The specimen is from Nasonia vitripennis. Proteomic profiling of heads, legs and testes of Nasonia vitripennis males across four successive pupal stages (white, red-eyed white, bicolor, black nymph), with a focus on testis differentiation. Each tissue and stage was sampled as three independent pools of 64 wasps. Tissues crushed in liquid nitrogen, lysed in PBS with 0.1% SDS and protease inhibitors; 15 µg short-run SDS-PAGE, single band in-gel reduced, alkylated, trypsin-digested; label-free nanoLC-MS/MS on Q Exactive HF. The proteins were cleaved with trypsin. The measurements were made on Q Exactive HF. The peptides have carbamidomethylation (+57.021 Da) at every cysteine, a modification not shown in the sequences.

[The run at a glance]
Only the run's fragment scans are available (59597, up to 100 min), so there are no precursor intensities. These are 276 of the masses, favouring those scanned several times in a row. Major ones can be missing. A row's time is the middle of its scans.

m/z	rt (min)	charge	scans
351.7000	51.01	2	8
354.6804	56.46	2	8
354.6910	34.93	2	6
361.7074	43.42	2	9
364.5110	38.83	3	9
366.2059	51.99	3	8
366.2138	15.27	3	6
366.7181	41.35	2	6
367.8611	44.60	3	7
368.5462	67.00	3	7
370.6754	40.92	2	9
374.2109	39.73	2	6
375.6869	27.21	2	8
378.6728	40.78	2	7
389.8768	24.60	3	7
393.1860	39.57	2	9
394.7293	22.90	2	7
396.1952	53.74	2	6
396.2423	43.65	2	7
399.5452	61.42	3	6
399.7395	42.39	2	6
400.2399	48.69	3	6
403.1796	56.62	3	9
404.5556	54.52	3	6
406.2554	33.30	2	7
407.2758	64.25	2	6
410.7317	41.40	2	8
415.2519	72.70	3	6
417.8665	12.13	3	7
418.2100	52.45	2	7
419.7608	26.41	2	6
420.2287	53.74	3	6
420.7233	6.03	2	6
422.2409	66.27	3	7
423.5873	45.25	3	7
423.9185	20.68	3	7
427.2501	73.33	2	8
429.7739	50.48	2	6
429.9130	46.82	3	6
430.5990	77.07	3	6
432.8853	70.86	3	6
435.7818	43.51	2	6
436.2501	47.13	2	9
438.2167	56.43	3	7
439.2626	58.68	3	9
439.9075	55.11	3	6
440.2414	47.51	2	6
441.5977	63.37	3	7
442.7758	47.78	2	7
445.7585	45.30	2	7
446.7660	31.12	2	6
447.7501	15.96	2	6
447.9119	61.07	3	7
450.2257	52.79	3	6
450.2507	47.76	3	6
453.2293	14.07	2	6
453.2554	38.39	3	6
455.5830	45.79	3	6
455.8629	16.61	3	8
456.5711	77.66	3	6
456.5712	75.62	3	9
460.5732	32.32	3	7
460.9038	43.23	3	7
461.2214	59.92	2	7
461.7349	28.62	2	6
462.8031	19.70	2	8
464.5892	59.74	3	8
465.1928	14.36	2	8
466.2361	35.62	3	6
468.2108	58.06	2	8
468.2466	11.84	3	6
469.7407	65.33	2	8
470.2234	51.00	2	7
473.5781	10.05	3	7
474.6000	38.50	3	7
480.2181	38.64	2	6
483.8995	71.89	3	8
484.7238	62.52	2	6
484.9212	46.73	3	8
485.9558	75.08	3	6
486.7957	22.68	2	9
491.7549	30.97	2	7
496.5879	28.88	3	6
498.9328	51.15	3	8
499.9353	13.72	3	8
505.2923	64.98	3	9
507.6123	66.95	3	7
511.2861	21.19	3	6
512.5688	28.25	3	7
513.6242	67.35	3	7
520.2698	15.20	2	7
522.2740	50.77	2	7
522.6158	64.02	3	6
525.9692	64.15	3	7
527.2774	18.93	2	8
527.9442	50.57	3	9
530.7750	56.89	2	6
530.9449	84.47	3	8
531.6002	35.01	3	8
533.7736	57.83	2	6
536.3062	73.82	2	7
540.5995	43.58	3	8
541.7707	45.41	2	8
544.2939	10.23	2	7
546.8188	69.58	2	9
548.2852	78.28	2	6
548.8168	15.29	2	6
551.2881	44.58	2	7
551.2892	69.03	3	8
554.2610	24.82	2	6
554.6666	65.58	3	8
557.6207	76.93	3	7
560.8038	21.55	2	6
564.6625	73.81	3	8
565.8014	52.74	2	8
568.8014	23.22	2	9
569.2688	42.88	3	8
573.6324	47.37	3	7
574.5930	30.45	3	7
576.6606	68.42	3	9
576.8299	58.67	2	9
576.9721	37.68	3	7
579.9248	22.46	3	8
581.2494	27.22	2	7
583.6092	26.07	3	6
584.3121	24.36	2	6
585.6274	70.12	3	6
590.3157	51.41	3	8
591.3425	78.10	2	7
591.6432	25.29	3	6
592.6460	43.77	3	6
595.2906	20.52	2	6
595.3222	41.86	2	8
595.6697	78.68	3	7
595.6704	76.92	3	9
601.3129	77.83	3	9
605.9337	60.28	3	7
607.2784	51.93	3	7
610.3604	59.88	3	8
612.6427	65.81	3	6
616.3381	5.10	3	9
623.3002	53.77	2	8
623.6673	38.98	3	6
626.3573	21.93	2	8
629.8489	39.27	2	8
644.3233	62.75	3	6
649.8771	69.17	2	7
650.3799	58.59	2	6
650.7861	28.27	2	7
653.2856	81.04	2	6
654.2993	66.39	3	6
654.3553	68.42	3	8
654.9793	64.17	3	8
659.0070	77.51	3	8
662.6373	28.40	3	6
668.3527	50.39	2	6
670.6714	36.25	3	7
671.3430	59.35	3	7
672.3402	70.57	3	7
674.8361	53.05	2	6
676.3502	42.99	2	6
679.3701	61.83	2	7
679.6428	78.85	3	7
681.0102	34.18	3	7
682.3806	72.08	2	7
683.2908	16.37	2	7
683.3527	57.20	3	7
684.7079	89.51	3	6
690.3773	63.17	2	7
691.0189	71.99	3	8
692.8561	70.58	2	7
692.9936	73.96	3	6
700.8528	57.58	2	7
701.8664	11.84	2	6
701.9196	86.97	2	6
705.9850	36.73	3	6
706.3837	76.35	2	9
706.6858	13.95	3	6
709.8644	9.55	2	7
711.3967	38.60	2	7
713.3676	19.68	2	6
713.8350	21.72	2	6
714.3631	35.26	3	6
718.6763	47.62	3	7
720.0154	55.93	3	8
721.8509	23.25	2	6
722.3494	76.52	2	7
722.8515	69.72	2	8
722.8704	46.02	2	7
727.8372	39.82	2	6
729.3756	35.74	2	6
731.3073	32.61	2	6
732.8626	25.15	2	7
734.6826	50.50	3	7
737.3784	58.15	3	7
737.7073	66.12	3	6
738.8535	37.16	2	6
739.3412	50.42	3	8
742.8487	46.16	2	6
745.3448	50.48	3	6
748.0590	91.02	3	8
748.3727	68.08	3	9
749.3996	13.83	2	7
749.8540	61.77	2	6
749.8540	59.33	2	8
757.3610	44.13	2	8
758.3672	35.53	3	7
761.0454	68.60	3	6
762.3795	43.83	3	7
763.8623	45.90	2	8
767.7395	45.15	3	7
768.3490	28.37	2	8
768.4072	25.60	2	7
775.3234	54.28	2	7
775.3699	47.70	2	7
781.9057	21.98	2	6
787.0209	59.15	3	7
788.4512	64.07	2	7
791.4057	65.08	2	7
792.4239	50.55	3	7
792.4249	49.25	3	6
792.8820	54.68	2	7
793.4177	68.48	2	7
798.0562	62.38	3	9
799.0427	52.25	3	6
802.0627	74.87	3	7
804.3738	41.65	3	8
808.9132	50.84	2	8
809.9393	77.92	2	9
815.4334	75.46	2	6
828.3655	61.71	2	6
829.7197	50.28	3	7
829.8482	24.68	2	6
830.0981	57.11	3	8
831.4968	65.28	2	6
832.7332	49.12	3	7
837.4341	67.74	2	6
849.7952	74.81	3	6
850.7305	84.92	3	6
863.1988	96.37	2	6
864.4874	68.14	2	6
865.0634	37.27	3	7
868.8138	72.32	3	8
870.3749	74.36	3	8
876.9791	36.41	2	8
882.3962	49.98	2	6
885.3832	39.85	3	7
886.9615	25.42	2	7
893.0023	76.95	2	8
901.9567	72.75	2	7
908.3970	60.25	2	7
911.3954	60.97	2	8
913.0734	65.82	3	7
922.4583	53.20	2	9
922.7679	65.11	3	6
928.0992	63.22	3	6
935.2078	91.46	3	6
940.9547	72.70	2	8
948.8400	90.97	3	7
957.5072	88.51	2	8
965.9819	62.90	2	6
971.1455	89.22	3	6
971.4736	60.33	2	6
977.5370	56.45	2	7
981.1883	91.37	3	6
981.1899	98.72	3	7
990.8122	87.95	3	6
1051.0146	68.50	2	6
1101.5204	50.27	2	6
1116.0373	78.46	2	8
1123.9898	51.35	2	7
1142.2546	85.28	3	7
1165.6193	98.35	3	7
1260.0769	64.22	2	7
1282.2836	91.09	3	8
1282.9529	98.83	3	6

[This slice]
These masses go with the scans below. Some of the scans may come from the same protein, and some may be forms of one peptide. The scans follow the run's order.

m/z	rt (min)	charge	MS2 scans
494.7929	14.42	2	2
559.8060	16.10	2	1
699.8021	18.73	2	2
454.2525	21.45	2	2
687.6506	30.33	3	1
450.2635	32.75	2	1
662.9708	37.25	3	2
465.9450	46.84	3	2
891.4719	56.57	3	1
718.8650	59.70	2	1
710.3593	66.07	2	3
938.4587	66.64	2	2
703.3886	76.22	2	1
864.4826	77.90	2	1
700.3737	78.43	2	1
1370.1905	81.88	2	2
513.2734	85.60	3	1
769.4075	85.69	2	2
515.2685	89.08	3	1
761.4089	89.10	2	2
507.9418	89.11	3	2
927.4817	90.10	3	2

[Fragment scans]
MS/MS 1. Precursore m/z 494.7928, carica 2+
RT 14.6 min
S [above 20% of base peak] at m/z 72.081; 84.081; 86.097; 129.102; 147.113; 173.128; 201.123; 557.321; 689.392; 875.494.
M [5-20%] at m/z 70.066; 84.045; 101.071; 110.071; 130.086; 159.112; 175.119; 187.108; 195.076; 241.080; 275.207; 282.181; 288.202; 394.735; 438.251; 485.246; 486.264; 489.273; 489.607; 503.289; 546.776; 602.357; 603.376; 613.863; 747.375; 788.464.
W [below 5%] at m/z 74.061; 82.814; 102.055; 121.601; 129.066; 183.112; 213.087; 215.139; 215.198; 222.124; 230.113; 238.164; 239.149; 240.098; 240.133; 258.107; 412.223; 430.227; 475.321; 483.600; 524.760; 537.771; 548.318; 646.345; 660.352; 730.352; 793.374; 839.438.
Best candidate: ISVSVNNKK
Match confidence: 99%
Assignments: 72.081 = Imm-V, 84.081 = Imm-K-NH3, 86.097 = Imm-L/I, 129.102 = y_1-H2O+, 130.086 = y_1-NH3+, 147.113 = y_1+, 159.112 = int SV-CO, 173.128 = a_2+, 183.112 = b_2-H2O+, 187.108 = int SV, 201.123 = b_2+, 275.207 = y_2+, 282.181 = b_3-H2O+, 394.735 = y_7++, 438.251 = y_8++, 486.264 = y_4-NH3+, 503.289 = y_4+, 602.357 = y_5+, 689.392 = y_6+, 788.464 = y_7+, 875.494 = y_8+

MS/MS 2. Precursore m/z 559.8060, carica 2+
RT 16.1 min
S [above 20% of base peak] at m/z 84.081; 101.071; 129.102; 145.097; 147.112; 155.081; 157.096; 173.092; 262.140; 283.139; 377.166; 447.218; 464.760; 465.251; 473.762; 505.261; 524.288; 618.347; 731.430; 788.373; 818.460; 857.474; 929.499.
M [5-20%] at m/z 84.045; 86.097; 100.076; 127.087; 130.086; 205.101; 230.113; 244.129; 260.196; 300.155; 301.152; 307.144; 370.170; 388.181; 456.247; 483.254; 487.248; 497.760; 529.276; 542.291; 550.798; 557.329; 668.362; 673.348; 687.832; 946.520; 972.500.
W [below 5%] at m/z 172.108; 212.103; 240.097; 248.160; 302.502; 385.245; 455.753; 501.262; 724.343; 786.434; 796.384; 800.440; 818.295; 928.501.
Best candidate: ATQSLIKDDK
Match confidence: 99%
Assignments: 84.045 = Imm-Q-NH3, 84.081 = Imm-K-NH3, 86.097 = Imm-L/I, 101.071 = Imm-Q, 129.102 = y_1-H2O+, 130.086 = y_1-NH3+, 145.097 = a_2+, 147.112 = y_1+, 155.081 = b_2-H2O+, 173.092 = b_2+, 212.103 = int TQ-H2O, 230.113 = int TQ, 244.129 = y_2-H2O+, 262.140 = y_2+, 283.139 = b_3-H2O+, 301.152 = b_3+, 370.170 = b_4-H2O+, 377.166 = y_3+, 388.181 = b_4+, 464.760 = y_8-H2O++, 465.251 = y_8-NH3++, 473.762 = y_8++, 483.254 = b_5-H2O+, 487.248 = y_4-H2O+, 501.262 = b_5+, 505.261 = y_4+, 524.288 = y_9++, 550.798 = p-H2O++, 618.347 = y_5+, 731.430 = y_6+, 818.460 = y_7+, 857.474 = b_8+, 928.501 = y_8-H2O+, 929.499 = y_8-NH3+, 946.520 = y_8+, 972.500 = b_9+

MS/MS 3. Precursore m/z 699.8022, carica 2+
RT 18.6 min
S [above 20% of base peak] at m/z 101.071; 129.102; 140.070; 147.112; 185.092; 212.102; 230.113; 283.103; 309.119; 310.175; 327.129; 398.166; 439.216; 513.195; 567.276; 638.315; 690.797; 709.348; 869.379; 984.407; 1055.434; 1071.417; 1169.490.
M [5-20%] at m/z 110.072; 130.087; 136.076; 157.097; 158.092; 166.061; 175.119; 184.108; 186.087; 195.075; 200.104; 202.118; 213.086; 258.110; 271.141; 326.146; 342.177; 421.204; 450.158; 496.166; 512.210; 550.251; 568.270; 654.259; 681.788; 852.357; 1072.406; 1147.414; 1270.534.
Best candidate: QTNADCAAQEYK
Match confidence: 99%
Assignments: 101.071 = a_1+, 129.102 = y_1-H2O+, 130.087 = y_1-NH3+, 136.076 = Imm-Y, 147.112 = y_1+, 158.092 = int NA-CO, 186.087 = int NA, 200.104 = int AQ, 202.118 = a_2+, 212.102 = b_2-H2O+, 213.086 = b_2-NH3+, 230.113 = b_2+, 258.110 = int QE, 271.141 = int AAQ, 310.175 = y_2+, 326.146 = b_3-H2O+, 327.129 = b_3-NH3+, 398.166 = b_4-NH3+, 421.204 = y_3-H2O+, 439.216 = y_3+, 512.210 = b_5-H2O+, 513.195 = b_5-NH3+, 550.251 = y_4-NH3+, 567.276 = y_4+, 638.315 = y_5+, 690.797 = p-H2O++, 709.348 = y_6+, 852.357 = y_7-NH3+, 869.379 = y_7+, 984.407 = y_8+, 1055.434 = y_9+, 1071.417 = b_10-H2O+, 1072.406 = b_10-NH3+, 1169.490 = y_10+, 1270.534 = y_11+

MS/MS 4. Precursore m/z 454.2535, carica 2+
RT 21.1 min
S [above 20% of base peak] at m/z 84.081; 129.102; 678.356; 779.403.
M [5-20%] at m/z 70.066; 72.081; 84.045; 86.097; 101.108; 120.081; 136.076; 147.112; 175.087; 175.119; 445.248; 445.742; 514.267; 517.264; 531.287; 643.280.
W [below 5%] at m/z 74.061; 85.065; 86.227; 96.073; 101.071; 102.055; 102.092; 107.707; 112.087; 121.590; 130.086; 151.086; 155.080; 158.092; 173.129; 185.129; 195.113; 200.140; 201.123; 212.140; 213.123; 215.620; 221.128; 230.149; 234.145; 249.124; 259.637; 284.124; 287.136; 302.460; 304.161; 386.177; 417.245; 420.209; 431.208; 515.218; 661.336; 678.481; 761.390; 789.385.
Best candidate: KTFNLER
Match confidence: 99%
Assignments: 74.061 = Imm-T, 84.045 = Imm-E-H2O, 84.081 = Imm-K-NH3, 86.097 = Imm-L/I, 101.108 = a_1+, 102.055 = Imm-E, 112.087 = Imm-R-NH3, 120.081 = Imm-F, 158.092 = y_1-NH3+, 175.119 = y_1+, 212.140 = b_2-H2O+, 213.123 = b_2-NH3+, 230.149 = b_2+, 287.136 = y_2-NH3+, 304.161 = y_2+, 417.245 = y_3+, 445.248 = p-H2O++, 445.742 = p-NH3++, 531.287 = y_4+, 678.356 = y_5+, 761.390 = y_6-H2O+, 779.403 = y_6+

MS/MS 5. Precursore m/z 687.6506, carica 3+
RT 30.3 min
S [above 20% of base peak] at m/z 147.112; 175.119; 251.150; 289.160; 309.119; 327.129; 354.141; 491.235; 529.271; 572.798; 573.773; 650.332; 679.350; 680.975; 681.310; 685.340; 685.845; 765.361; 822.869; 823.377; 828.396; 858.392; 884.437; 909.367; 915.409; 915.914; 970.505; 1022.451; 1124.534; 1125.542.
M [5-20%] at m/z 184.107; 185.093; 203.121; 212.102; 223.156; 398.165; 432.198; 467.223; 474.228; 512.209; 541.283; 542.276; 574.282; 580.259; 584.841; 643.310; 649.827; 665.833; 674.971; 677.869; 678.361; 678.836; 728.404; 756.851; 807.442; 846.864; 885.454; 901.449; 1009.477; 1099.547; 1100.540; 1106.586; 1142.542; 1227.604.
Best candidate: QTNADCAAQEYKNFKDR picked at isotope +2
Match confidence: 99%
Assignments: 175.119 = y_1+, 212.102 = b_2-H2O+, 327.129 = b_3-NH3+, 398.165 = b_4-NH3+, 512.209 = b_5-H2O+, 649.827 = y_10++, 650.332 = y_10++ M+1, 679.350 = y_5+, 680.975 = p-H2O+++, 681.310 = p-NH3+++, 685.340 = y_11++, 685.845 = y_11++ M+1, 756.851 = y_12-NH3++, 765.361 = y_12++, 807.442 = y_6+, 822.869 = y_13++, 823.377 = y_13++ M+1, 858.392 = y_14++, 915.409 = y_15++, 915.914 = y_15++ M+1, 970.505 = y_7+, 1099.547 = y_8+, 1227.604 = y_9+

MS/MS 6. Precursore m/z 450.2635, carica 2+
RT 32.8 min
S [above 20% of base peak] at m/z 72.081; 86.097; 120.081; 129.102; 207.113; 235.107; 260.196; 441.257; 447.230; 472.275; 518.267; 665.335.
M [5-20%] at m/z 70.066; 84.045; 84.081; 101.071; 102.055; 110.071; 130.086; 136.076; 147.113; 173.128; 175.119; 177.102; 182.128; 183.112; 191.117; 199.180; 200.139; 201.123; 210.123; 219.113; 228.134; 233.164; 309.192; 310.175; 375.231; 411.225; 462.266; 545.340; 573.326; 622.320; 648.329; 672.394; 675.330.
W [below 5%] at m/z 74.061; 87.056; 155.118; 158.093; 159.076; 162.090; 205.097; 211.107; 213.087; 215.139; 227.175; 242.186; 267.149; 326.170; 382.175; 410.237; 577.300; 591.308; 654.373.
Best candidate: QVVTPDLK
Match confidence: 99%
Assignments: 70.066 = Imm-P, 72.081 = Imm-V, 74.061 = Imm-T, 84.045 = Imm-Q-NH3, 84.081 = Imm-K-NH3, 86.097 = Imm-L/I, 101.071 = a_1+, 129.102 = y_1-H2O+, 130.086 = y_1-NH3+, 147.113 = y_1+, 200.139 = a_2+, 210.123 = b_2-H2O+, 211.107 = b_2-NH3+, 228.134 = b_2+, 242.186 = y_2-H2O+, 260.196 = y_2+, 309.192 = b_3-H2O+, 310.175 = b_3-NH3+, 326.170 = int PDL, 410.237 = b_4-H2O+, 411.225 = b_4-NH3+, 441.257 = p-H2O++, 472.275 = y_4+, 573.326 = y_5+, 622.320 = b_6-H2O+, 672.394 = y_6+
Likely interfering peptide: SFFAGSQR (2+, m/z 450.22): 175.119 = y_1+, 235.107 = b_2+, 382.175 = b_3+, 447.230 = y_4+, 518.267 = y_5+, 665.335 = y_6+

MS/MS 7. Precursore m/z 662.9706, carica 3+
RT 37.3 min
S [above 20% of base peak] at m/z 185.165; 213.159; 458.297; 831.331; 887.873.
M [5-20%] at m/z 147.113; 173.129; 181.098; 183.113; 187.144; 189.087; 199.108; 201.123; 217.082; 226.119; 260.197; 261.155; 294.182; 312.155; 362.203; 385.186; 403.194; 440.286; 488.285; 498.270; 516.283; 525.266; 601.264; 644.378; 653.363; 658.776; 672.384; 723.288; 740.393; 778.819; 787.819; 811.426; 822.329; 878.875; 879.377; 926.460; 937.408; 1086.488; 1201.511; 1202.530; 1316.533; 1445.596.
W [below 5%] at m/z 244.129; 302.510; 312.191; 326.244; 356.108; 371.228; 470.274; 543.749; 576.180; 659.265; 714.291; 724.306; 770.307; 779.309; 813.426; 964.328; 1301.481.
Best candidate: IVLSEEDDCDASKYTNK
Match confidence: 99%
Assignments: 147.113 = y_1+, 173.129 = int LS-CO, 183.113 = int LS-H2O, 185.165 = a_2+, 189.087 = int SE-CO, 201.123 = int LS, 213.159 = b_2+, 217.082 = int SE, 244.129 = y_2-NH3+, 261.155 = y_2+, 326.244 = b_3+, 362.203 = y_3+, 525.266 = y_4+, 543.749 = y_9++, 601.264 = y_10++, 653.363 = y_5+, 658.776 = y_11++, 714.291 = y_12-H2O++, 723.288 = y_12++, 740.393 = y_6+, 778.819 = y_13-H2O++, 779.309 = y_13-NH3++, 787.819 = y_13++, 811.426 = y_7+, 822.329 = y_14-H2O++, 831.331 = y_14++, 878.875 = y_15-H2O++, 879.377 = y_15-H2O++ M+1, 887.873 = y_15++, 926.460 = y_8+, 937.408 = y_16++, 1086.488 = y_9+, 1201.511 = y_10+, 1316.533 = y_11+, 1445.596 = y_12+

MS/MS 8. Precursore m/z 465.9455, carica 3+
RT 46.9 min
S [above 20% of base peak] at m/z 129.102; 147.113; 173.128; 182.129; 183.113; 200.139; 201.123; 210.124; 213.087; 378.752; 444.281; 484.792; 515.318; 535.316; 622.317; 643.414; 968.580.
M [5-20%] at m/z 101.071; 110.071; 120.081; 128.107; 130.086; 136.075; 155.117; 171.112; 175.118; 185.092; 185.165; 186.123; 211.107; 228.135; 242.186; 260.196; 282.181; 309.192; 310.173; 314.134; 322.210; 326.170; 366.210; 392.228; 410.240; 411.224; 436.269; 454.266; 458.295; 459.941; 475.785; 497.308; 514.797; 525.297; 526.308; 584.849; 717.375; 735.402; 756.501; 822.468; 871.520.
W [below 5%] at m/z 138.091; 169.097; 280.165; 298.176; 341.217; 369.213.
Relative to scan 6, this peptide measures about 496.30 Da heavier. Recurring here: that scan's b_2+, y_1+ and y_2+. Shifted by that mass: scan 6's y_4+ to 968.580 (y_9+ here).
Best candidate: QVVTPDLKAPSLK
Match confidence: 99%
Assignments: 101.071 = a_1+, 129.102 = y_1-H2O+, 130.086 = y_1-NH3+, 147.113 = y_1+, 169.097 = int AP, 173.128 = int VT-CO, 183.113 = int VT-H2O, 185.092 = int PS, 200.139 = a_2+, 201.123 = int VT, 210.124 = b_2-H2O+, 211.107 = b_2-NH3+, 213.087 = int PD, 228.135 = b_2+, 242.186 = y_2-H2O+, 260.196 = y_2+, 280.165 = int VTP-H2O, 298.176 = int VTP, 309.192 = b_3-H2O+, 310.173 = b_3-NH3+, 314.134 = int TPD, 322.210 = y_6++, 326.170 = int PDL, 369.213 = int APSL, 378.752 = y_7++, 410.240 = b_4-H2O+, 411.224 = b_4-NH3+, 436.269 = y_8++, 444.281 = y_4+, 454.266 = int PDLK, 459.941 = p-H2O+++, 475.785 = y_9-H2O++, 484.792 = y_9++, 497.308 = y_5-H2O+, 515.318 = y_5+, 525.297 = b_5+, 526.308 = y_10-H2O++, 535.316 = y_10++, 584.849 = y_11++, 622.317 = b_6-H2O+, 643.414 = y_6+, 735.402 = b_7-H2O+, 756.501 = y_7+, 871.520 = y_8+, 968.580 = y_9+

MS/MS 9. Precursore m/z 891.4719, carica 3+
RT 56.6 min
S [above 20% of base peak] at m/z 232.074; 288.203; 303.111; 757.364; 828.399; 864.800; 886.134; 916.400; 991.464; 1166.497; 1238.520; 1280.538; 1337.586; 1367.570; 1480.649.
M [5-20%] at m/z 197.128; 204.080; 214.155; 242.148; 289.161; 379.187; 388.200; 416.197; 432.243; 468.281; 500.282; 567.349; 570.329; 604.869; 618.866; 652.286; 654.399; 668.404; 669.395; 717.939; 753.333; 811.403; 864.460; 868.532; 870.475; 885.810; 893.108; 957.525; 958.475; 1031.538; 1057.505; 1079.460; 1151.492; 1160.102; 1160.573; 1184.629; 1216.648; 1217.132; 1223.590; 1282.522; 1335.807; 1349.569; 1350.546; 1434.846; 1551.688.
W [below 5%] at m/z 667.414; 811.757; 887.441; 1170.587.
Best candidate: VGKGEVVKAPGTLVVSCYAPCPDIR
Match confidence: 99%
Assignments: 288.203 = y_2+, 379.187 = y_6++, 468.281 = int PGTLV, 500.282 = y_4+, 567.349 = int PGTLVV, 570.329 = b_6+, 618.866 = b_13++, 668.404 = b_14++, 669.395 = b_7+, 717.939 = b_15++, 757.364 = y_6+, 828.399 = y_7+, 868.532 = b_9+, 885.810 = p-NH3+++, 991.464 = y_8+, 1151.492 = y_9+, 1238.520 = y_10+, 1335.807 = b_14+, 1337.586 = y_11+, 1434.846 = b_15+

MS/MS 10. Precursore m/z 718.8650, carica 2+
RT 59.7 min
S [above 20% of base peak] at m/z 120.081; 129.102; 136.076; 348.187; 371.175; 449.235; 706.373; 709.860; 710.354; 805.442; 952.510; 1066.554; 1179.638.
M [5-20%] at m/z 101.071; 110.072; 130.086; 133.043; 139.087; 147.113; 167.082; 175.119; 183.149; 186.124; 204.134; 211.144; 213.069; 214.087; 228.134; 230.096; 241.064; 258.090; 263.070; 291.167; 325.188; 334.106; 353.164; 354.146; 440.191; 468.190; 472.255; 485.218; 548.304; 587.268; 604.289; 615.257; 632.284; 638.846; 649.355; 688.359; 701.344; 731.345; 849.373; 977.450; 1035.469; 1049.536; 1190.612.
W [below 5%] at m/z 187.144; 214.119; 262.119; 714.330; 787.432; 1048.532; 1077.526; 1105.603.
Best candidate: CPINFVGTVTGSGK
Match confidence: 99%
Assignments: 120.081 = Imm-F, 129.102 = y_1-H2O+, 130.086 = y_1-NH3+, 133.043 = a_1+, 147.113 = y_1+, 183.149 = int PI-CO, 186.124 = y_2-H2O+, 204.134 = y_2+, 211.144 = int PI, 228.134 = int IN, 230.096 = a_2+, 258.090 = b_2+, 262.119 = int NF, 291.167 = y_3+, 325.188 = int PIN, 348.187 = y_4+, 353.164 = b_3-H2O+, 371.175 = b_3+, 449.235 = y_5+, 468.190 = b_4-NH3+, 472.255 = int PINF, 485.218 = b_4+, 548.304 = y_6+, 604.289 = a_5+, 615.257 = b_5-NH3+, 632.284 = b_5+, 638.846 = y_13++, 649.355 = y_7+, 688.359 = y_8-H2O+, 706.373 = y_8+, 709.860 = p-H2O++, 710.354 = p-NH3++, 714.330 = b_6-NH3+, 787.432 = y_9-H2O+, 805.442 = y_9+, 952.510 = y_10+, 1049.536 = y_11-NH3+, 1066.554 = y_11+, 1179.638 = y_12+

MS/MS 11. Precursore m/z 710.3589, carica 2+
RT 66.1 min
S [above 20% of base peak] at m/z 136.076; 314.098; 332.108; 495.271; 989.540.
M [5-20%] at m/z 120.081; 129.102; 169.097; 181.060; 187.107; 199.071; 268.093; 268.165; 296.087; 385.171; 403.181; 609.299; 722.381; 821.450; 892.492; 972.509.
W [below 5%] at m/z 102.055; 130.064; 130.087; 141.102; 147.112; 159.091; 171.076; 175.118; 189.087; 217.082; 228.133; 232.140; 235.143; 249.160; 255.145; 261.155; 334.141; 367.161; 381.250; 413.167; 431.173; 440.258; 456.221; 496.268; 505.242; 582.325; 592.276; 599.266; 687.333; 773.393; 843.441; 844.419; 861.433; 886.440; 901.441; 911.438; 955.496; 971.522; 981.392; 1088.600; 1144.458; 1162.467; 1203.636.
Best candidate: ESDVPAVLNSFNK
Match confidence: 99%
Assignments: 102.055 = a_1+, 120.081 = Imm-F, 129.102 = y_1-H2O+, 130.087 = y_1-NH3+, 141.102 = int PA-CO, 147.112 = y_1+, 169.097 = int PA, 189.087 = a_2+, 199.071 = b_2-H2O+, 217.082 = b_2+, 228.133 = int LN, 261.155 = y_2+, 268.165 = int VPA, 314.098 = b_3-H2O+, 332.108 = b_3+, 381.250 = int PAVL, 403.181 = a_4+, 413.167 = b_4-H2O+, 431.173 = b_4+, 495.271 = y_9++, 582.325 = int PAVLNS, 592.276 = y_5-NH3+, 599.266 = b_6+, 609.299 = y_5+, 722.381 = y_6+, 821.450 = y_7+, 892.492 = y_8+, 971.522 = y_9-H2O+, 972.509 = y_9-NH3+, 989.540 = y_9+, 1088.600 = y_10+, 1203.636 = y_11+

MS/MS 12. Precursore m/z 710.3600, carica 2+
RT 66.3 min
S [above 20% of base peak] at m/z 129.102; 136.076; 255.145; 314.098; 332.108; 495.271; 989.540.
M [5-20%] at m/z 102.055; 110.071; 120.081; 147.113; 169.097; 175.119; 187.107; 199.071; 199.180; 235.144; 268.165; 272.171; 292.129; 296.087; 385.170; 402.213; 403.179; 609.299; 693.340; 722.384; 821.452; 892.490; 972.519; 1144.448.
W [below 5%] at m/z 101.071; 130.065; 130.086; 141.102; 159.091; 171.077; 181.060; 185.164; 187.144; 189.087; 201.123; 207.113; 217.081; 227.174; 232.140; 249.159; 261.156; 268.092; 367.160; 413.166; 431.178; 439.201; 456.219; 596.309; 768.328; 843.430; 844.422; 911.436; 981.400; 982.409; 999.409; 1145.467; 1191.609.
Same precursor as scan 11 and at about the same time. Recurring here: scan 11's y_1+, y_2+, y_5+, y_6+, y_7+, y_8+, y_9+ and y_9++.
Best candidate: ESDVPAVLNSFNK
Match confidence: 99%
Assignments: 102.055 = a_1+, 120.081 = Imm-F, 129.102 = y_1-H2O+, 130.086 = y_1-NH3+, 141.102 = int PA-CO, 147.113 = y_1+, 169.097 = int PA, 189.087 = a_2+, 199.071 = b_2-H2O+, 217.081 = b_2+, 261.156 = y_2+, 268.165 = int VPA, 314.098 = b_3-H2O+, 332.108 = b_3+, 413.166 = b_4-H2O+, 431.178 = b_4+, 495.271 = y_9++, 609.299 = y_5+, 722.384 = y_6+, 821.452 = y_7+, 892.490 = y_8+, 972.519 = y_9-NH3+, 989.540 = y_9+

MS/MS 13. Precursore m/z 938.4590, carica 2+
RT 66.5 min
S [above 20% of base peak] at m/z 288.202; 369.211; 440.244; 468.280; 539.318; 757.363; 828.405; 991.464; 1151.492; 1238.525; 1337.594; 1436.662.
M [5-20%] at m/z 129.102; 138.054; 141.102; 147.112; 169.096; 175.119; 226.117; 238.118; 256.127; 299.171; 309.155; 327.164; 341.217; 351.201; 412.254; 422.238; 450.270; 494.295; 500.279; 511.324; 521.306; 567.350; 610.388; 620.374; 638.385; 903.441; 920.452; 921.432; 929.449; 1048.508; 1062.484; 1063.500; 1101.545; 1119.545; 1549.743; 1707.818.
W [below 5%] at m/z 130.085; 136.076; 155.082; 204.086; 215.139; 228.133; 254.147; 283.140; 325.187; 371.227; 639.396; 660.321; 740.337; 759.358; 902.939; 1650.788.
Against scan 9, this peptide measures about 796.49 Da lighter. Shared peaks include that scan's y_2+, y_4+, y_6+, y_7+, y_8+, y_9+, y_10+ and y_11+. Shifted by that mass: that scan's b_14+ to 539.318 (b_6+ here).
Best candidate: APGTLVVSCYAPCPDIR
Match confidence: 99%
Assignments: 136.076 = Imm-Y, 141.102 = a_2+, 155.082 = int PG, 169.096 = b_2+, 175.119 = y_1+, 215.139 = int TL, 226.117 = b_3+, 238.118 = int PGT-H2O, 256.127 = int PGT, 288.202 = y_2+, 299.171 = a_4+, 309.155 = b_4-H2O+, 327.164 = b_4+, 369.211 = int PGTL, 371.227 = int GTLV, 412.254 = a_5+, 422.238 = b_5-H2O+, 440.244 = b_5+, 468.280 = int PGTLV, 500.279 = y_4+, 511.324 = a_6+, 521.306 = b_6-H2O+, 539.318 = b_6+, 567.350 = int PGTLVV, 610.388 = a_7+, 620.374 = b_7-H2O+, 638.385 = b_7+, 740.337 = y_6-NH3+, 757.363 = y_6+, 828.405 = y_7+, 902.939 = y_16++, 903.441 = y_16++ M+1, 929.449 = p-H2O++, 991.464 = y_8+, 1048.508 = b_10+, 1101.545 = b_11-H2O+, 1119.545 = b_11+, 1151.492 = y_9+, 1238.525 = y_10+, 1337.594 = y_11+, 1436.662 = y_12+, 1549.743 = y_13+, 1650.788 = y_14+, 1707.818 = y_15+

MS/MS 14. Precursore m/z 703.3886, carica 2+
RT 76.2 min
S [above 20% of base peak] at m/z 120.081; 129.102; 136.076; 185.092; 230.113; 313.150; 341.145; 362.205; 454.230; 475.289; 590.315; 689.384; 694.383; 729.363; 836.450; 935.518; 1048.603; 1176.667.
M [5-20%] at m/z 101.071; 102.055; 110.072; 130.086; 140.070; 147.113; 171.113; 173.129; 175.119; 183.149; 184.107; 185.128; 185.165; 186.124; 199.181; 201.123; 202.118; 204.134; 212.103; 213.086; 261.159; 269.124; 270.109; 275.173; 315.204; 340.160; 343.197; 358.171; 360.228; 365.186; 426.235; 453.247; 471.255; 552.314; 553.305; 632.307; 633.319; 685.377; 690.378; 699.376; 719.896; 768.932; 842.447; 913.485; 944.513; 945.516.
Best candidate: QTGALVFVDLSAGK
Match confidence: 99%
Assignments: 101.071 = a_1+, 120.081 = Imm-F, 129.102 = y_1-H2O+, 130.086 = y_1-NH3+, 147.113 = y_1+, 173.129 = int LS-CO, 185.128 = int AL, 186.124 = y_2-H2O+, 201.123 = int LS, 202.118 = a_2+, 204.134 = y_2+, 212.103 = b_2-H2O+, 213.086 = b_2-NH3+, 230.113 = b_2+, 269.124 = b_3-H2O+, 270.109 = b_3-NH3+, 275.173 = y_3+, 340.160 = b_4-H2O+, 341.145 = b_4-NH3+, 343.197 = int TGAL, 358.171 = b_4+, 360.228 = int LVF, 362.205 = y_4+, 453.247 = b_5-H2O+, 454.230 = b_5-NH3+, 471.255 = b_5+, 475.289 = y_5+, 552.314 = b_6-H2O+, 553.305 = b_6-NH3+, 590.315 = y_6+, 689.384 = y_7+, 694.383 = p-H2O++, 699.376 = b_7-H2O+, 836.450 = y_8+, 913.485 = b_9-H2O+, 935.518 = y_9+, 1048.603 = y_10+, 1176.667 = y_12+

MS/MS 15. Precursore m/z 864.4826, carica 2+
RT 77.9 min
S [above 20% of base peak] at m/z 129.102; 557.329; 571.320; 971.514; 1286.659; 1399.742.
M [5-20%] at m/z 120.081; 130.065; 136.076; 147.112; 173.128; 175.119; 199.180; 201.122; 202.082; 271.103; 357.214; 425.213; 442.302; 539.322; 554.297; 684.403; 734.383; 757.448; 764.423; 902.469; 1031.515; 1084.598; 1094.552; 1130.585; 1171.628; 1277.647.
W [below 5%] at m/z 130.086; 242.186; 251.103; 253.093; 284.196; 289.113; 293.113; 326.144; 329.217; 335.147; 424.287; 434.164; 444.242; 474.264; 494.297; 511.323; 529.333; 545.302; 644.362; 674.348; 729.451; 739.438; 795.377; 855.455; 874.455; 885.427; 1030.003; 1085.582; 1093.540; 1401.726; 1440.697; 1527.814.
Best candidate: SIKLDSIPSIEAALDR
Match confidence: 99%
Assignments: 173.128 = a_2+, 175.119 = y_1+, 201.122 = b_2+, 242.186 = int IK, 329.217 = b_3+, 357.214 = int KLD, 424.287 = b_4-H2O+, 442.302 = b_4+, 444.242 = int KLDS, 474.264 = y_4+, 529.333 = a_5+, 539.322 = b_5-H2O+, 545.302 = y_5+, 557.329 = b_5+, 644.362 = b_6+, 674.348 = y_6+, 729.451 = a_7+, 739.438 = b_7-H2O+, 757.448 = b_7+, 764.423 = y_14++, 874.455 = y_8+, 971.514 = y_9+, 1084.598 = y_10+, 1171.628 = y_11+, 1286.659 = y_12+, 1399.742 = y_13+

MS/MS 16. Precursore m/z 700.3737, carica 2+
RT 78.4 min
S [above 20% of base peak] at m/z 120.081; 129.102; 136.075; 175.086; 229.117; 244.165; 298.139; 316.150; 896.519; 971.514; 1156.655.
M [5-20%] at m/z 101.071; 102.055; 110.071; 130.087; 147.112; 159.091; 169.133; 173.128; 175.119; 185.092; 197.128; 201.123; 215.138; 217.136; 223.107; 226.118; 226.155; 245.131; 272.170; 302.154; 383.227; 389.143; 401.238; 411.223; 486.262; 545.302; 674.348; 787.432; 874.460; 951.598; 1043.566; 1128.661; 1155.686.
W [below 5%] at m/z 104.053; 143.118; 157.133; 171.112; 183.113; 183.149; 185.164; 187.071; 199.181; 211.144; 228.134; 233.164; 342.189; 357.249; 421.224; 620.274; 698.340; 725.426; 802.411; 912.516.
Against scan 15, this peptide measures about 328.22 Da lighter. Recurring here: that scan's y_1+, y_5+, y_6+, y_8+ and y_9+. Shifted by that mass: scan 15's b_5+ to 229.117 (b_2+ here), b_6+ to 316.150 (b_3+ here).
Best candidate: LDSIPSIEAALDR
Match confidence: 99%
Assignments: 102.055 = Imm-E, 175.119 = y_1+, 201.123 = a_2+, 229.117 = b_2+, 298.139 = b_3-H2O+, 316.150 = b_3+, 411.223 = b_4-H2O+, 486.262 = y_9++, 545.302 = y_5+, 674.348 = y_6+, 787.432 = y_7+, 874.460 = y_8+, 971.514 = y_9+
Likely interfering peptide: LMGFPDRLLLPK (2+, m/z 700.41): 147.112 = y_1+, 244.165 = y_2+, 245.131 = b_2+, 302.154 = b_3+, 357.249 = y_3+, 951.598 = y_8+, 1043.566 = b_9+, 1155.686 = y_10+, 1156.655 = b_10+

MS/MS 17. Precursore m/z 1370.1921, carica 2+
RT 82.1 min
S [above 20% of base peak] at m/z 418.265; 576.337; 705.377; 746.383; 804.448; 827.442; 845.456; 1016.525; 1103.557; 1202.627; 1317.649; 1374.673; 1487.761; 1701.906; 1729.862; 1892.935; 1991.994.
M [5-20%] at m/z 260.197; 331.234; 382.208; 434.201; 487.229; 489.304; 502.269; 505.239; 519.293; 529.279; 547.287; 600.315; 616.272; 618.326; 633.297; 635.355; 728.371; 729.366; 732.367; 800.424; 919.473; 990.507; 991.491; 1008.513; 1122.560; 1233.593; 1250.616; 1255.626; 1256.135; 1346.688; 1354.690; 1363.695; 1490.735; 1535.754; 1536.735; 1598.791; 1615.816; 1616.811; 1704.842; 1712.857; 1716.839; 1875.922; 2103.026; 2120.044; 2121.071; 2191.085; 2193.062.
Best candidate: LGGTAFAQVYNQLGDVSPDVESASAIK picked at isotope +2
Match confidence: 98%
Assignments: 260.197 = y_2+, 331.234 = y_3+, 382.208 = b_5-H2O+, 418.265 = y_4+, 489.304 = y_5+, 505.239 = int QVYN, 519.293 = a_6+, 529.279 = b_6-H2O+, 547.287 = b_6+, 576.337 = y_6+, 600.315 = b_7-H2O+, 618.326 = b_7+, 705.377 = y_7+, 728.371 = b_8-H2O+, 746.383 = b_8+, 804.448 = y_8+, 827.442 = b_9-H2O+, 845.456 = b_9+, 919.473 = y_9+, 990.507 = b_10-H2O+, 991.491 = b_10-NH3+, 1008.513 = b_10+, 1016.525 = y_10+, 1103.557 = y_11+, 1122.560 = b_11+, 1202.627 = y_12+, 1233.593 = b_12-NH3+, 1250.616 = b_12+, 1255.626 = y_24++, 1256.135 = y_24++ M+1, 1317.649 = y_13+, 1363.695 = b_13+, 1374.673 = y_14+, 1487.761 = y_15+, 1535.754 = b_15+, 1598.791 = y_16-NH3+, 1615.816 = y_16+, 1616.811 = b_16-H2O+, 1729.862 = y_17+, 1892.935 = y_18+, 1991.994 = y_19+, 2103.026 = y_20-NH3+, 2120.044 = y_20+, 2191.085 = y_21+

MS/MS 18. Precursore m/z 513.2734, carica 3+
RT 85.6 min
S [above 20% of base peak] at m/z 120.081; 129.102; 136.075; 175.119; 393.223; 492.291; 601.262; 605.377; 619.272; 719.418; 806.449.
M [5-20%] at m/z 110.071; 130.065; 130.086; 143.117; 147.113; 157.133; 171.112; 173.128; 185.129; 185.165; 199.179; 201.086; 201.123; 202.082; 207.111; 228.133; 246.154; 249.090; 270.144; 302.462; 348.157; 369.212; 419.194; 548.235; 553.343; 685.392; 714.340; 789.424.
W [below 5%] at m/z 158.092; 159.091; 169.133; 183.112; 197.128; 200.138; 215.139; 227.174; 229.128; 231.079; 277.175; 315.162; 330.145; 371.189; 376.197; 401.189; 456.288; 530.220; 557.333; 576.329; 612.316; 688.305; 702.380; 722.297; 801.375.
Best candidate: M(+15.99)TVAEALSNLVFAR
Match confidence: 99%
Assignments: 120.081 = Imm-F, 143.117 = int VA-CO, 157.133 = int AL-CO, 158.092 = y_1-NH3+, 171.112 = int VA, 173.128 = int TV-CO, 175.119 = y_1+, 183.112 = int TV-H2O, 185.129 = int AL, 200.138 = int NL-CO, 201.086 = int AE, 201.123 = int TV, 202.082 = int SN, 228.133 = int NL, 229.128 = y_2-NH3+, 231.079 = b_2-H2O+, 246.154 = y_2+, 249.090 = b_2+, 330.145 = b_3-H2O+, 348.157 = b_3+, 371.189 = int VAEA, 376.197 = y_3-NH3+, 393.223 = y_3+, 419.194 = b_4+, 492.291 = y_4+, 548.235 = b_5+, 601.262 = b_6-H2O+, 605.377 = y_5+, 619.272 = b_6+, 714.340 = b_7-H2O+, 719.418 = y_6+, 789.424 = y_7-NH3+, 801.375 = b_8-H2O+, 806.449 = y_7+

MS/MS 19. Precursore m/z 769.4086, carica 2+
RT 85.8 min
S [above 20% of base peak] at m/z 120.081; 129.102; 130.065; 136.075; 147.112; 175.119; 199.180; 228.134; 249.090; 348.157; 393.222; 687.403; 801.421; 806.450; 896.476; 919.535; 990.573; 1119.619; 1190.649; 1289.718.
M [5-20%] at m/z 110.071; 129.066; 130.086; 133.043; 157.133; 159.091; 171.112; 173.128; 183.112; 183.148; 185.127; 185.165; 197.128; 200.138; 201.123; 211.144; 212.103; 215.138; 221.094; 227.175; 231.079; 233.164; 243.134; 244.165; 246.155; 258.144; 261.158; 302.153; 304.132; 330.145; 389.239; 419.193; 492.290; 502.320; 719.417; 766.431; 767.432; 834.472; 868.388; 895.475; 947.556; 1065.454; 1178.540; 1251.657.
The same neutral mass as scan 18, at another charge and at about the same time. Recurring here: scan 18's b_3+, b_4+, y_1+, y_2+, y_3+, y_4+, y_6+ and y_7+.
Best candidate: M(+15.99)TVAEALSNLVFAR
Match confidence: 99%
Assignments: 120.081 = Imm-F, 157.133 = int AL-CO, 171.112 = int VA, 173.128 = int TV-CO, 175.119 = y_1+, 183.112 = int TV-H2O, 185.127 = int AL, 201.123 = int TV, 221.094 = a_2+, 231.079 = b_2-H2O+, 246.155 = y_2+, 249.090 = b_2+, 330.145 = b_3-H2O+, 348.157 = b_3+, 393.222 = y_3+, 419.193 = b_4+, 492.290 = y_4+, 719.417 = y_6+, 806.450 = y_7+, 919.535 = y_8+, 990.573 = y_9+, 1119.619 = y_10+, 1190.649 = y_11+, 1289.718 = y_12+
Likely interfering peptide: INFDASGYIAGANIETYLLEK (3+, m/z 768.06): 147.112 = y_1+, 228.134 = b_2+, 389.239 = y_3+, 502.320 = y_4+, 766.431 = y_6+, 895.475 = y_7+

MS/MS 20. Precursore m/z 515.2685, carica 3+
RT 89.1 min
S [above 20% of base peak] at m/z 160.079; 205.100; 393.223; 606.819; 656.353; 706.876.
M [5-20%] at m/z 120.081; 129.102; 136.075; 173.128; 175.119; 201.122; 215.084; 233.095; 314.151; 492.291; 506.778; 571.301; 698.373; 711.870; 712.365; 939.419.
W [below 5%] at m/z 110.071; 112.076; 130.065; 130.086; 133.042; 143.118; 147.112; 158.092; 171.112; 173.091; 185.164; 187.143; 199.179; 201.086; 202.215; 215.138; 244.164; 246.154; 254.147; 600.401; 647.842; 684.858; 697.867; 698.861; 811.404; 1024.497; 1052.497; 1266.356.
Relative to scan 19, this peptide measures about 5.98 Da heavier. Shared peaks include scan 19's y_1+, y_2+, y_3+ and y_4+.
Best candidate: MTVAEALSNLVFAR and a sodium ion in place of a proton (+21.982 Da), position not fixed by the fragments
Match confidence: 90%
Assignments: 120.081 = Imm-F, 143.118 = int VA-CO, 158.092 = y_1-NH3+, 171.112 = int VA, 173.128 = int TV-CO, 175.119 = y_1+, 201.122 = int TV, 205.100 = a_2+, 215.084 = b_2-H2O+, 233.095 = b_2+, 246.154 = y_2+, 314.151 = b_3-H2O+, 393.223 = y_3+, 492.291 = y_4+, 571.301 = y_10++, 606.819 = y_11++, 647.842 = y_12-NH3++, 656.353 = y_12++, 697.867 = y_13-H2O++, 706.876 = y_13++, 939.419 = b_9+, 1052.497 = b_10+

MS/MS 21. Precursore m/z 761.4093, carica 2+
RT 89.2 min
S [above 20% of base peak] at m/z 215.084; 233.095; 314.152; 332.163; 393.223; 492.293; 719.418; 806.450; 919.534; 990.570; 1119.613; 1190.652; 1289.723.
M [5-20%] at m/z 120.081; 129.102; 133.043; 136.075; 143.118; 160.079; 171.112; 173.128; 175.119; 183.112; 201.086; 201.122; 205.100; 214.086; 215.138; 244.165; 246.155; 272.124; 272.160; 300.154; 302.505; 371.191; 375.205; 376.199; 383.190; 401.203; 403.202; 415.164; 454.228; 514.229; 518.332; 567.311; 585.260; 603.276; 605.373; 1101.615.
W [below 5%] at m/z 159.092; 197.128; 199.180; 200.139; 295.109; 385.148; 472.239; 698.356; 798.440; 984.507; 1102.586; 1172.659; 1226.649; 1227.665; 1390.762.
Relative to scan 18, the neutral mass is about 15.99 Da lighter. Recurring here: scan 18's y_1+, y_2+, y_3+, y_4+, y_5+, y_6+ and y_7+. Shifted by that mass: scan 18's b_2+ to 233.095, b_3+ to 332.163, b_4+ to 403.202, b_6+ to 603.276.
Best candidate: MTVAEALSNLVFAR
Match confidence: 99%
Assignments: 120.081 = Imm-F, 143.118 = int VA-CO, 171.112 = int VA, 173.128 = int TV-CO, 175.119 = y_1+, 183.112 = int TV-H2O, 201.086 = int AE, 201.122 = int TV, 205.100 = a_2+, 215.084 = b_2-H2O+, 233.095 = b_2+, 246.155 = y_2+, 272.124 = int AEA, 272.160 = int TVA, 300.154 = int VAE, 314.152 = b_3-H2O+, 332.163 = b_3+, 371.191 = int VAEA, 375.205 = a_4+, 376.199 = y_3-NH3+, 393.223 = y_3+, 401.203 = int TVAE, 403.202 = b_4+, 492.293 = y_4+, 514.229 = b_5-H2O+, 603.276 = b_6+, 605.373 = y_5+, 698.356 = b_7-H2O+, 719.418 = y_6+, 806.450 = y_7+, 919.534 = y_8+, 990.570 = y_9+, 1102.586 = y_10-NH3+, 1119.613 = y_10+, 1190.652 = y_11+, 1289.723 = y_12+, 1390.762 = y_13+

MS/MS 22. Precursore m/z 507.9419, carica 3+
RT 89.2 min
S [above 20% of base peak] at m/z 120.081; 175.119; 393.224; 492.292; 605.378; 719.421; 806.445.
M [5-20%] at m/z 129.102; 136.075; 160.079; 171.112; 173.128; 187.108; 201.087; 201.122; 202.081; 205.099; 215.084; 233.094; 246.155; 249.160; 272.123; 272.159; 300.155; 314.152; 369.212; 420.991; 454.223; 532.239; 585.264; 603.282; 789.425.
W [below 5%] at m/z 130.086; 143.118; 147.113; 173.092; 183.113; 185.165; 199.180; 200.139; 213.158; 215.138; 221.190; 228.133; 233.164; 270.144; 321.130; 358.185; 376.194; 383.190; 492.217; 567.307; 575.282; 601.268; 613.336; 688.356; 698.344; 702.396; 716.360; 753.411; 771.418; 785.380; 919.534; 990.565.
Same neutral mass as scan 21, at another charge and at about the same time. Recurring here: that scan's y_2+, y_3+, y_4+, y_5+, y_6+, y_7+, y_8+ and y_9+.
Best candidate: MTVAEALSNLVFAR
Match confidence: 99%
Assignments: 120.081 = Imm-F, 143.118 = int VA-CO, 171.112 = int VA, 173.092 = int AE-CO, 173.128 = int TV-CO, 175.119 = y_1+, 183.113 = int TV-H2O, 185.165 = int LV-CO, 200.139 = int NL-CO, 201.087 = int AE, 201.122 = int TV, 202.081 = int SN, 205.099 = a_2+, 213.158 = int LV, 215.084 = b_2-H2O+, 228.133 = int NL, 233.094 = b_2+, 246.155 = y_2+, 272.123 = int AEA, 272.159 = int TVA, 300.155 = int VAE, 314.152 = b_3-H2O+, 376.194 = y_3-NH3+, 393.224 = y_3+, 492.292 = y_4+, 532.239 = b_5+, 575.282 = a_6+, 585.264 = b_6-H2O+, 603.282 = b_6+, 605.378 = y_5+, 698.344 = b_7-H2O+, 702.396 = y_6-NH3+, 716.360 = b_7+, 719.421 = y_6+, 785.380 = b_8-H2O+, 789.425 = y_7-NH3+, 806.445 = y_7+, 919.534 = y_8+, 990.565 = y_9+

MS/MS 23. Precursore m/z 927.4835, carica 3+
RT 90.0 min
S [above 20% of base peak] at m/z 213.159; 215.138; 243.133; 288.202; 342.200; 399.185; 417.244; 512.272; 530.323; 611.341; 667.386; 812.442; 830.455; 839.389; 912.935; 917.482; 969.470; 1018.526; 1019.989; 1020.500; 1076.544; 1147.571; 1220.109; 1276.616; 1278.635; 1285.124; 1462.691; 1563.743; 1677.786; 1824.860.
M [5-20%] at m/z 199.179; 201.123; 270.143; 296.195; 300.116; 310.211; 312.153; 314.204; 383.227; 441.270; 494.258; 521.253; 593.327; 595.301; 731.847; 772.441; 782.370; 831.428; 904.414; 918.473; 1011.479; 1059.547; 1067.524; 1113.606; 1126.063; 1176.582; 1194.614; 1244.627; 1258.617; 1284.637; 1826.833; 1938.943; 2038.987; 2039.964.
Best candidate: VLESTVLTLFNTWEETSYHLELR
Match confidence: 90%
Assignments: 201.123 = int TV, 213.159 = b_2+, 215.138 = int LT, 243.133 = int LE, 288.202 = y_2+, 314.204 = a_3+, 342.200 = b_3+, 417.244 = y_3+, 512.272 = b_5-H2O+, 530.323 = y_4+, 611.341 = b_6-H2O+, 667.386 = y_5+, 731.847 = y_11++, 782.370 = y_12++, 812.442 = y_6-H2O+, 830.455 = y_6+, 839.389 = y_13++, 904.414 = y_14-NH3++, 912.935 = y_14++, 917.482 = y_7+, 969.470 = y_15++, 1011.479 = y_16-NH3++, 1018.526 = y_8+, 1019.989 = y_16++, 1020.500 = y_16++ M+1, 1067.524 = y_17-H2O++, 1076.544 = y_17++, 1126.063 = b_19++, 1147.571 = y_9+, 1176.582 = y_19++, 1220.109 = y_20++, 1258.617 = y_10-H2O+, 1276.616 = y_10+, 1284.637 = y_21++, 1462.691 = y_11+, 1563.743 = y_12+, 1677.786 = y_13+, 1824.860 = y_14+, 2038.987 = y_16+

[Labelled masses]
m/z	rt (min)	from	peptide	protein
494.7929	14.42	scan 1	ISVSVNNKK	Phosphoribosylformylglycinamidine synthase (A0A7M7QV66)
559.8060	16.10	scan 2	ATQSLIKDDK	Phosphoribosylformylglycinamidine synthase (A0A7M7QV66)
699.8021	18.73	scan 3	QTNADCAAQEYK	Phosphoribosylformylglycinamidine synthase (A0A7M7QV66)
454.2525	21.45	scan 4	KTFNLER	Phosphoribosylformylglycinamidine synthase (A0A7M7QV66)
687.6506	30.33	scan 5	QTNADCAAQEYKNFKDR picked at isotope +2	Phosphoribosylformylglycinamidine synthase (A0A7M7QV66)
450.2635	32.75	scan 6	QVVTPDLK	Phosphoribosylformylglycinamidine synthase (A0A7M7QV66)
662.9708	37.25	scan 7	IVLSEEDDCDASKYTNK	Phosphoribosylformylglycinamidine synthase (A0A7M7QV66)
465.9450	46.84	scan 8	QVVTPDLKAPSLK	Phosphoribosylformylglycinamidine synthase (A0A7M7QV66)
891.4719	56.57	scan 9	VGKGEVVKAPGTLVVSCYAPCPDIR	Phosphoribosylformylglycinamidine synthase (A0A7M7QV66)
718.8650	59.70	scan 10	CPINFVGTVTGSGK	Phosphoribosylformylglycinamidine synthase (A0A7M7QV66)
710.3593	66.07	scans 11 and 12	ESDVPAVLNSFNK	Phosphoribosylformylglycinamidine synthase (A0A7M7QV66)
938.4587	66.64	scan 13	APGTLVVSCYAPCPDIR	Phosphoribosylformylglycinamidine synthase (A0A7M7QV66)
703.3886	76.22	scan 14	QTGALVFVDLSAGK	Phosphoribosylformylglycinamidine synthase (A0A7M7QV66)
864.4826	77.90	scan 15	SIKLDSIPSIEAALDR	Phosphoribosylformylglycinamidine synthase (A0A7M7QV66)
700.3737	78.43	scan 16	LDSIPSIEAALDR	Phosphoribosylformylglycinamidine synthase (A0A7M7QV66)
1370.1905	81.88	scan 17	LGGTAFAQVYNQLGDVSPDVESASAIK picked at isotope +2	Phosphoribosylformylglycinamidine synthase (A0A7M7QV66)
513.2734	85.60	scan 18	M(+15.99)TVAEALSNLVFAR	Phosphoribosylformylglycinamidine synthase (A0A7M7QV66)
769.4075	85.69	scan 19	M(+15.99)TVAEALSNLVFAR	Phosphoribosylformylglycinamidine synthase (A0A7M7QV66)
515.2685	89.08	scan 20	MTVAEALSNLVFAR with a sodium ion in place of a proton (+21.982 Da); the site is not settled	Phosphoribosylformylglycinamidine synthase (A0A7M7QV66)
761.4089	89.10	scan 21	MTVAEALSNLVFAR	Phosphoribosylformylglycinamidine synthase (A0A7M7QV66)
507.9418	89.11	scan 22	MTVAEALSNLVFAR	Phosphoribosylformylglycinamidine synthase (A0A7M7QV66)
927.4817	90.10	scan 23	VLESTVLTLFNTWEETSYHLELR	Phosphoribosylformylglycinamidine synthase (A0A7M7QV66)

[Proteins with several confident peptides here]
- Scans 1, 2, 3, 4, 5, 6, 7, 8, 9, 10, 11, 12, 13, 14, 15, 16, 17, 18, 19, 20, 21, 22 and 23: 18 peptides of Phosphoribosylformylglycinamidine synthase (A0A7M7QV66). These scans cover residues 582-612, 636-642, 649-664, 739-752, 809-860, 863-889, 894-903, 958-970 and 992-1040 of its 1324 residues.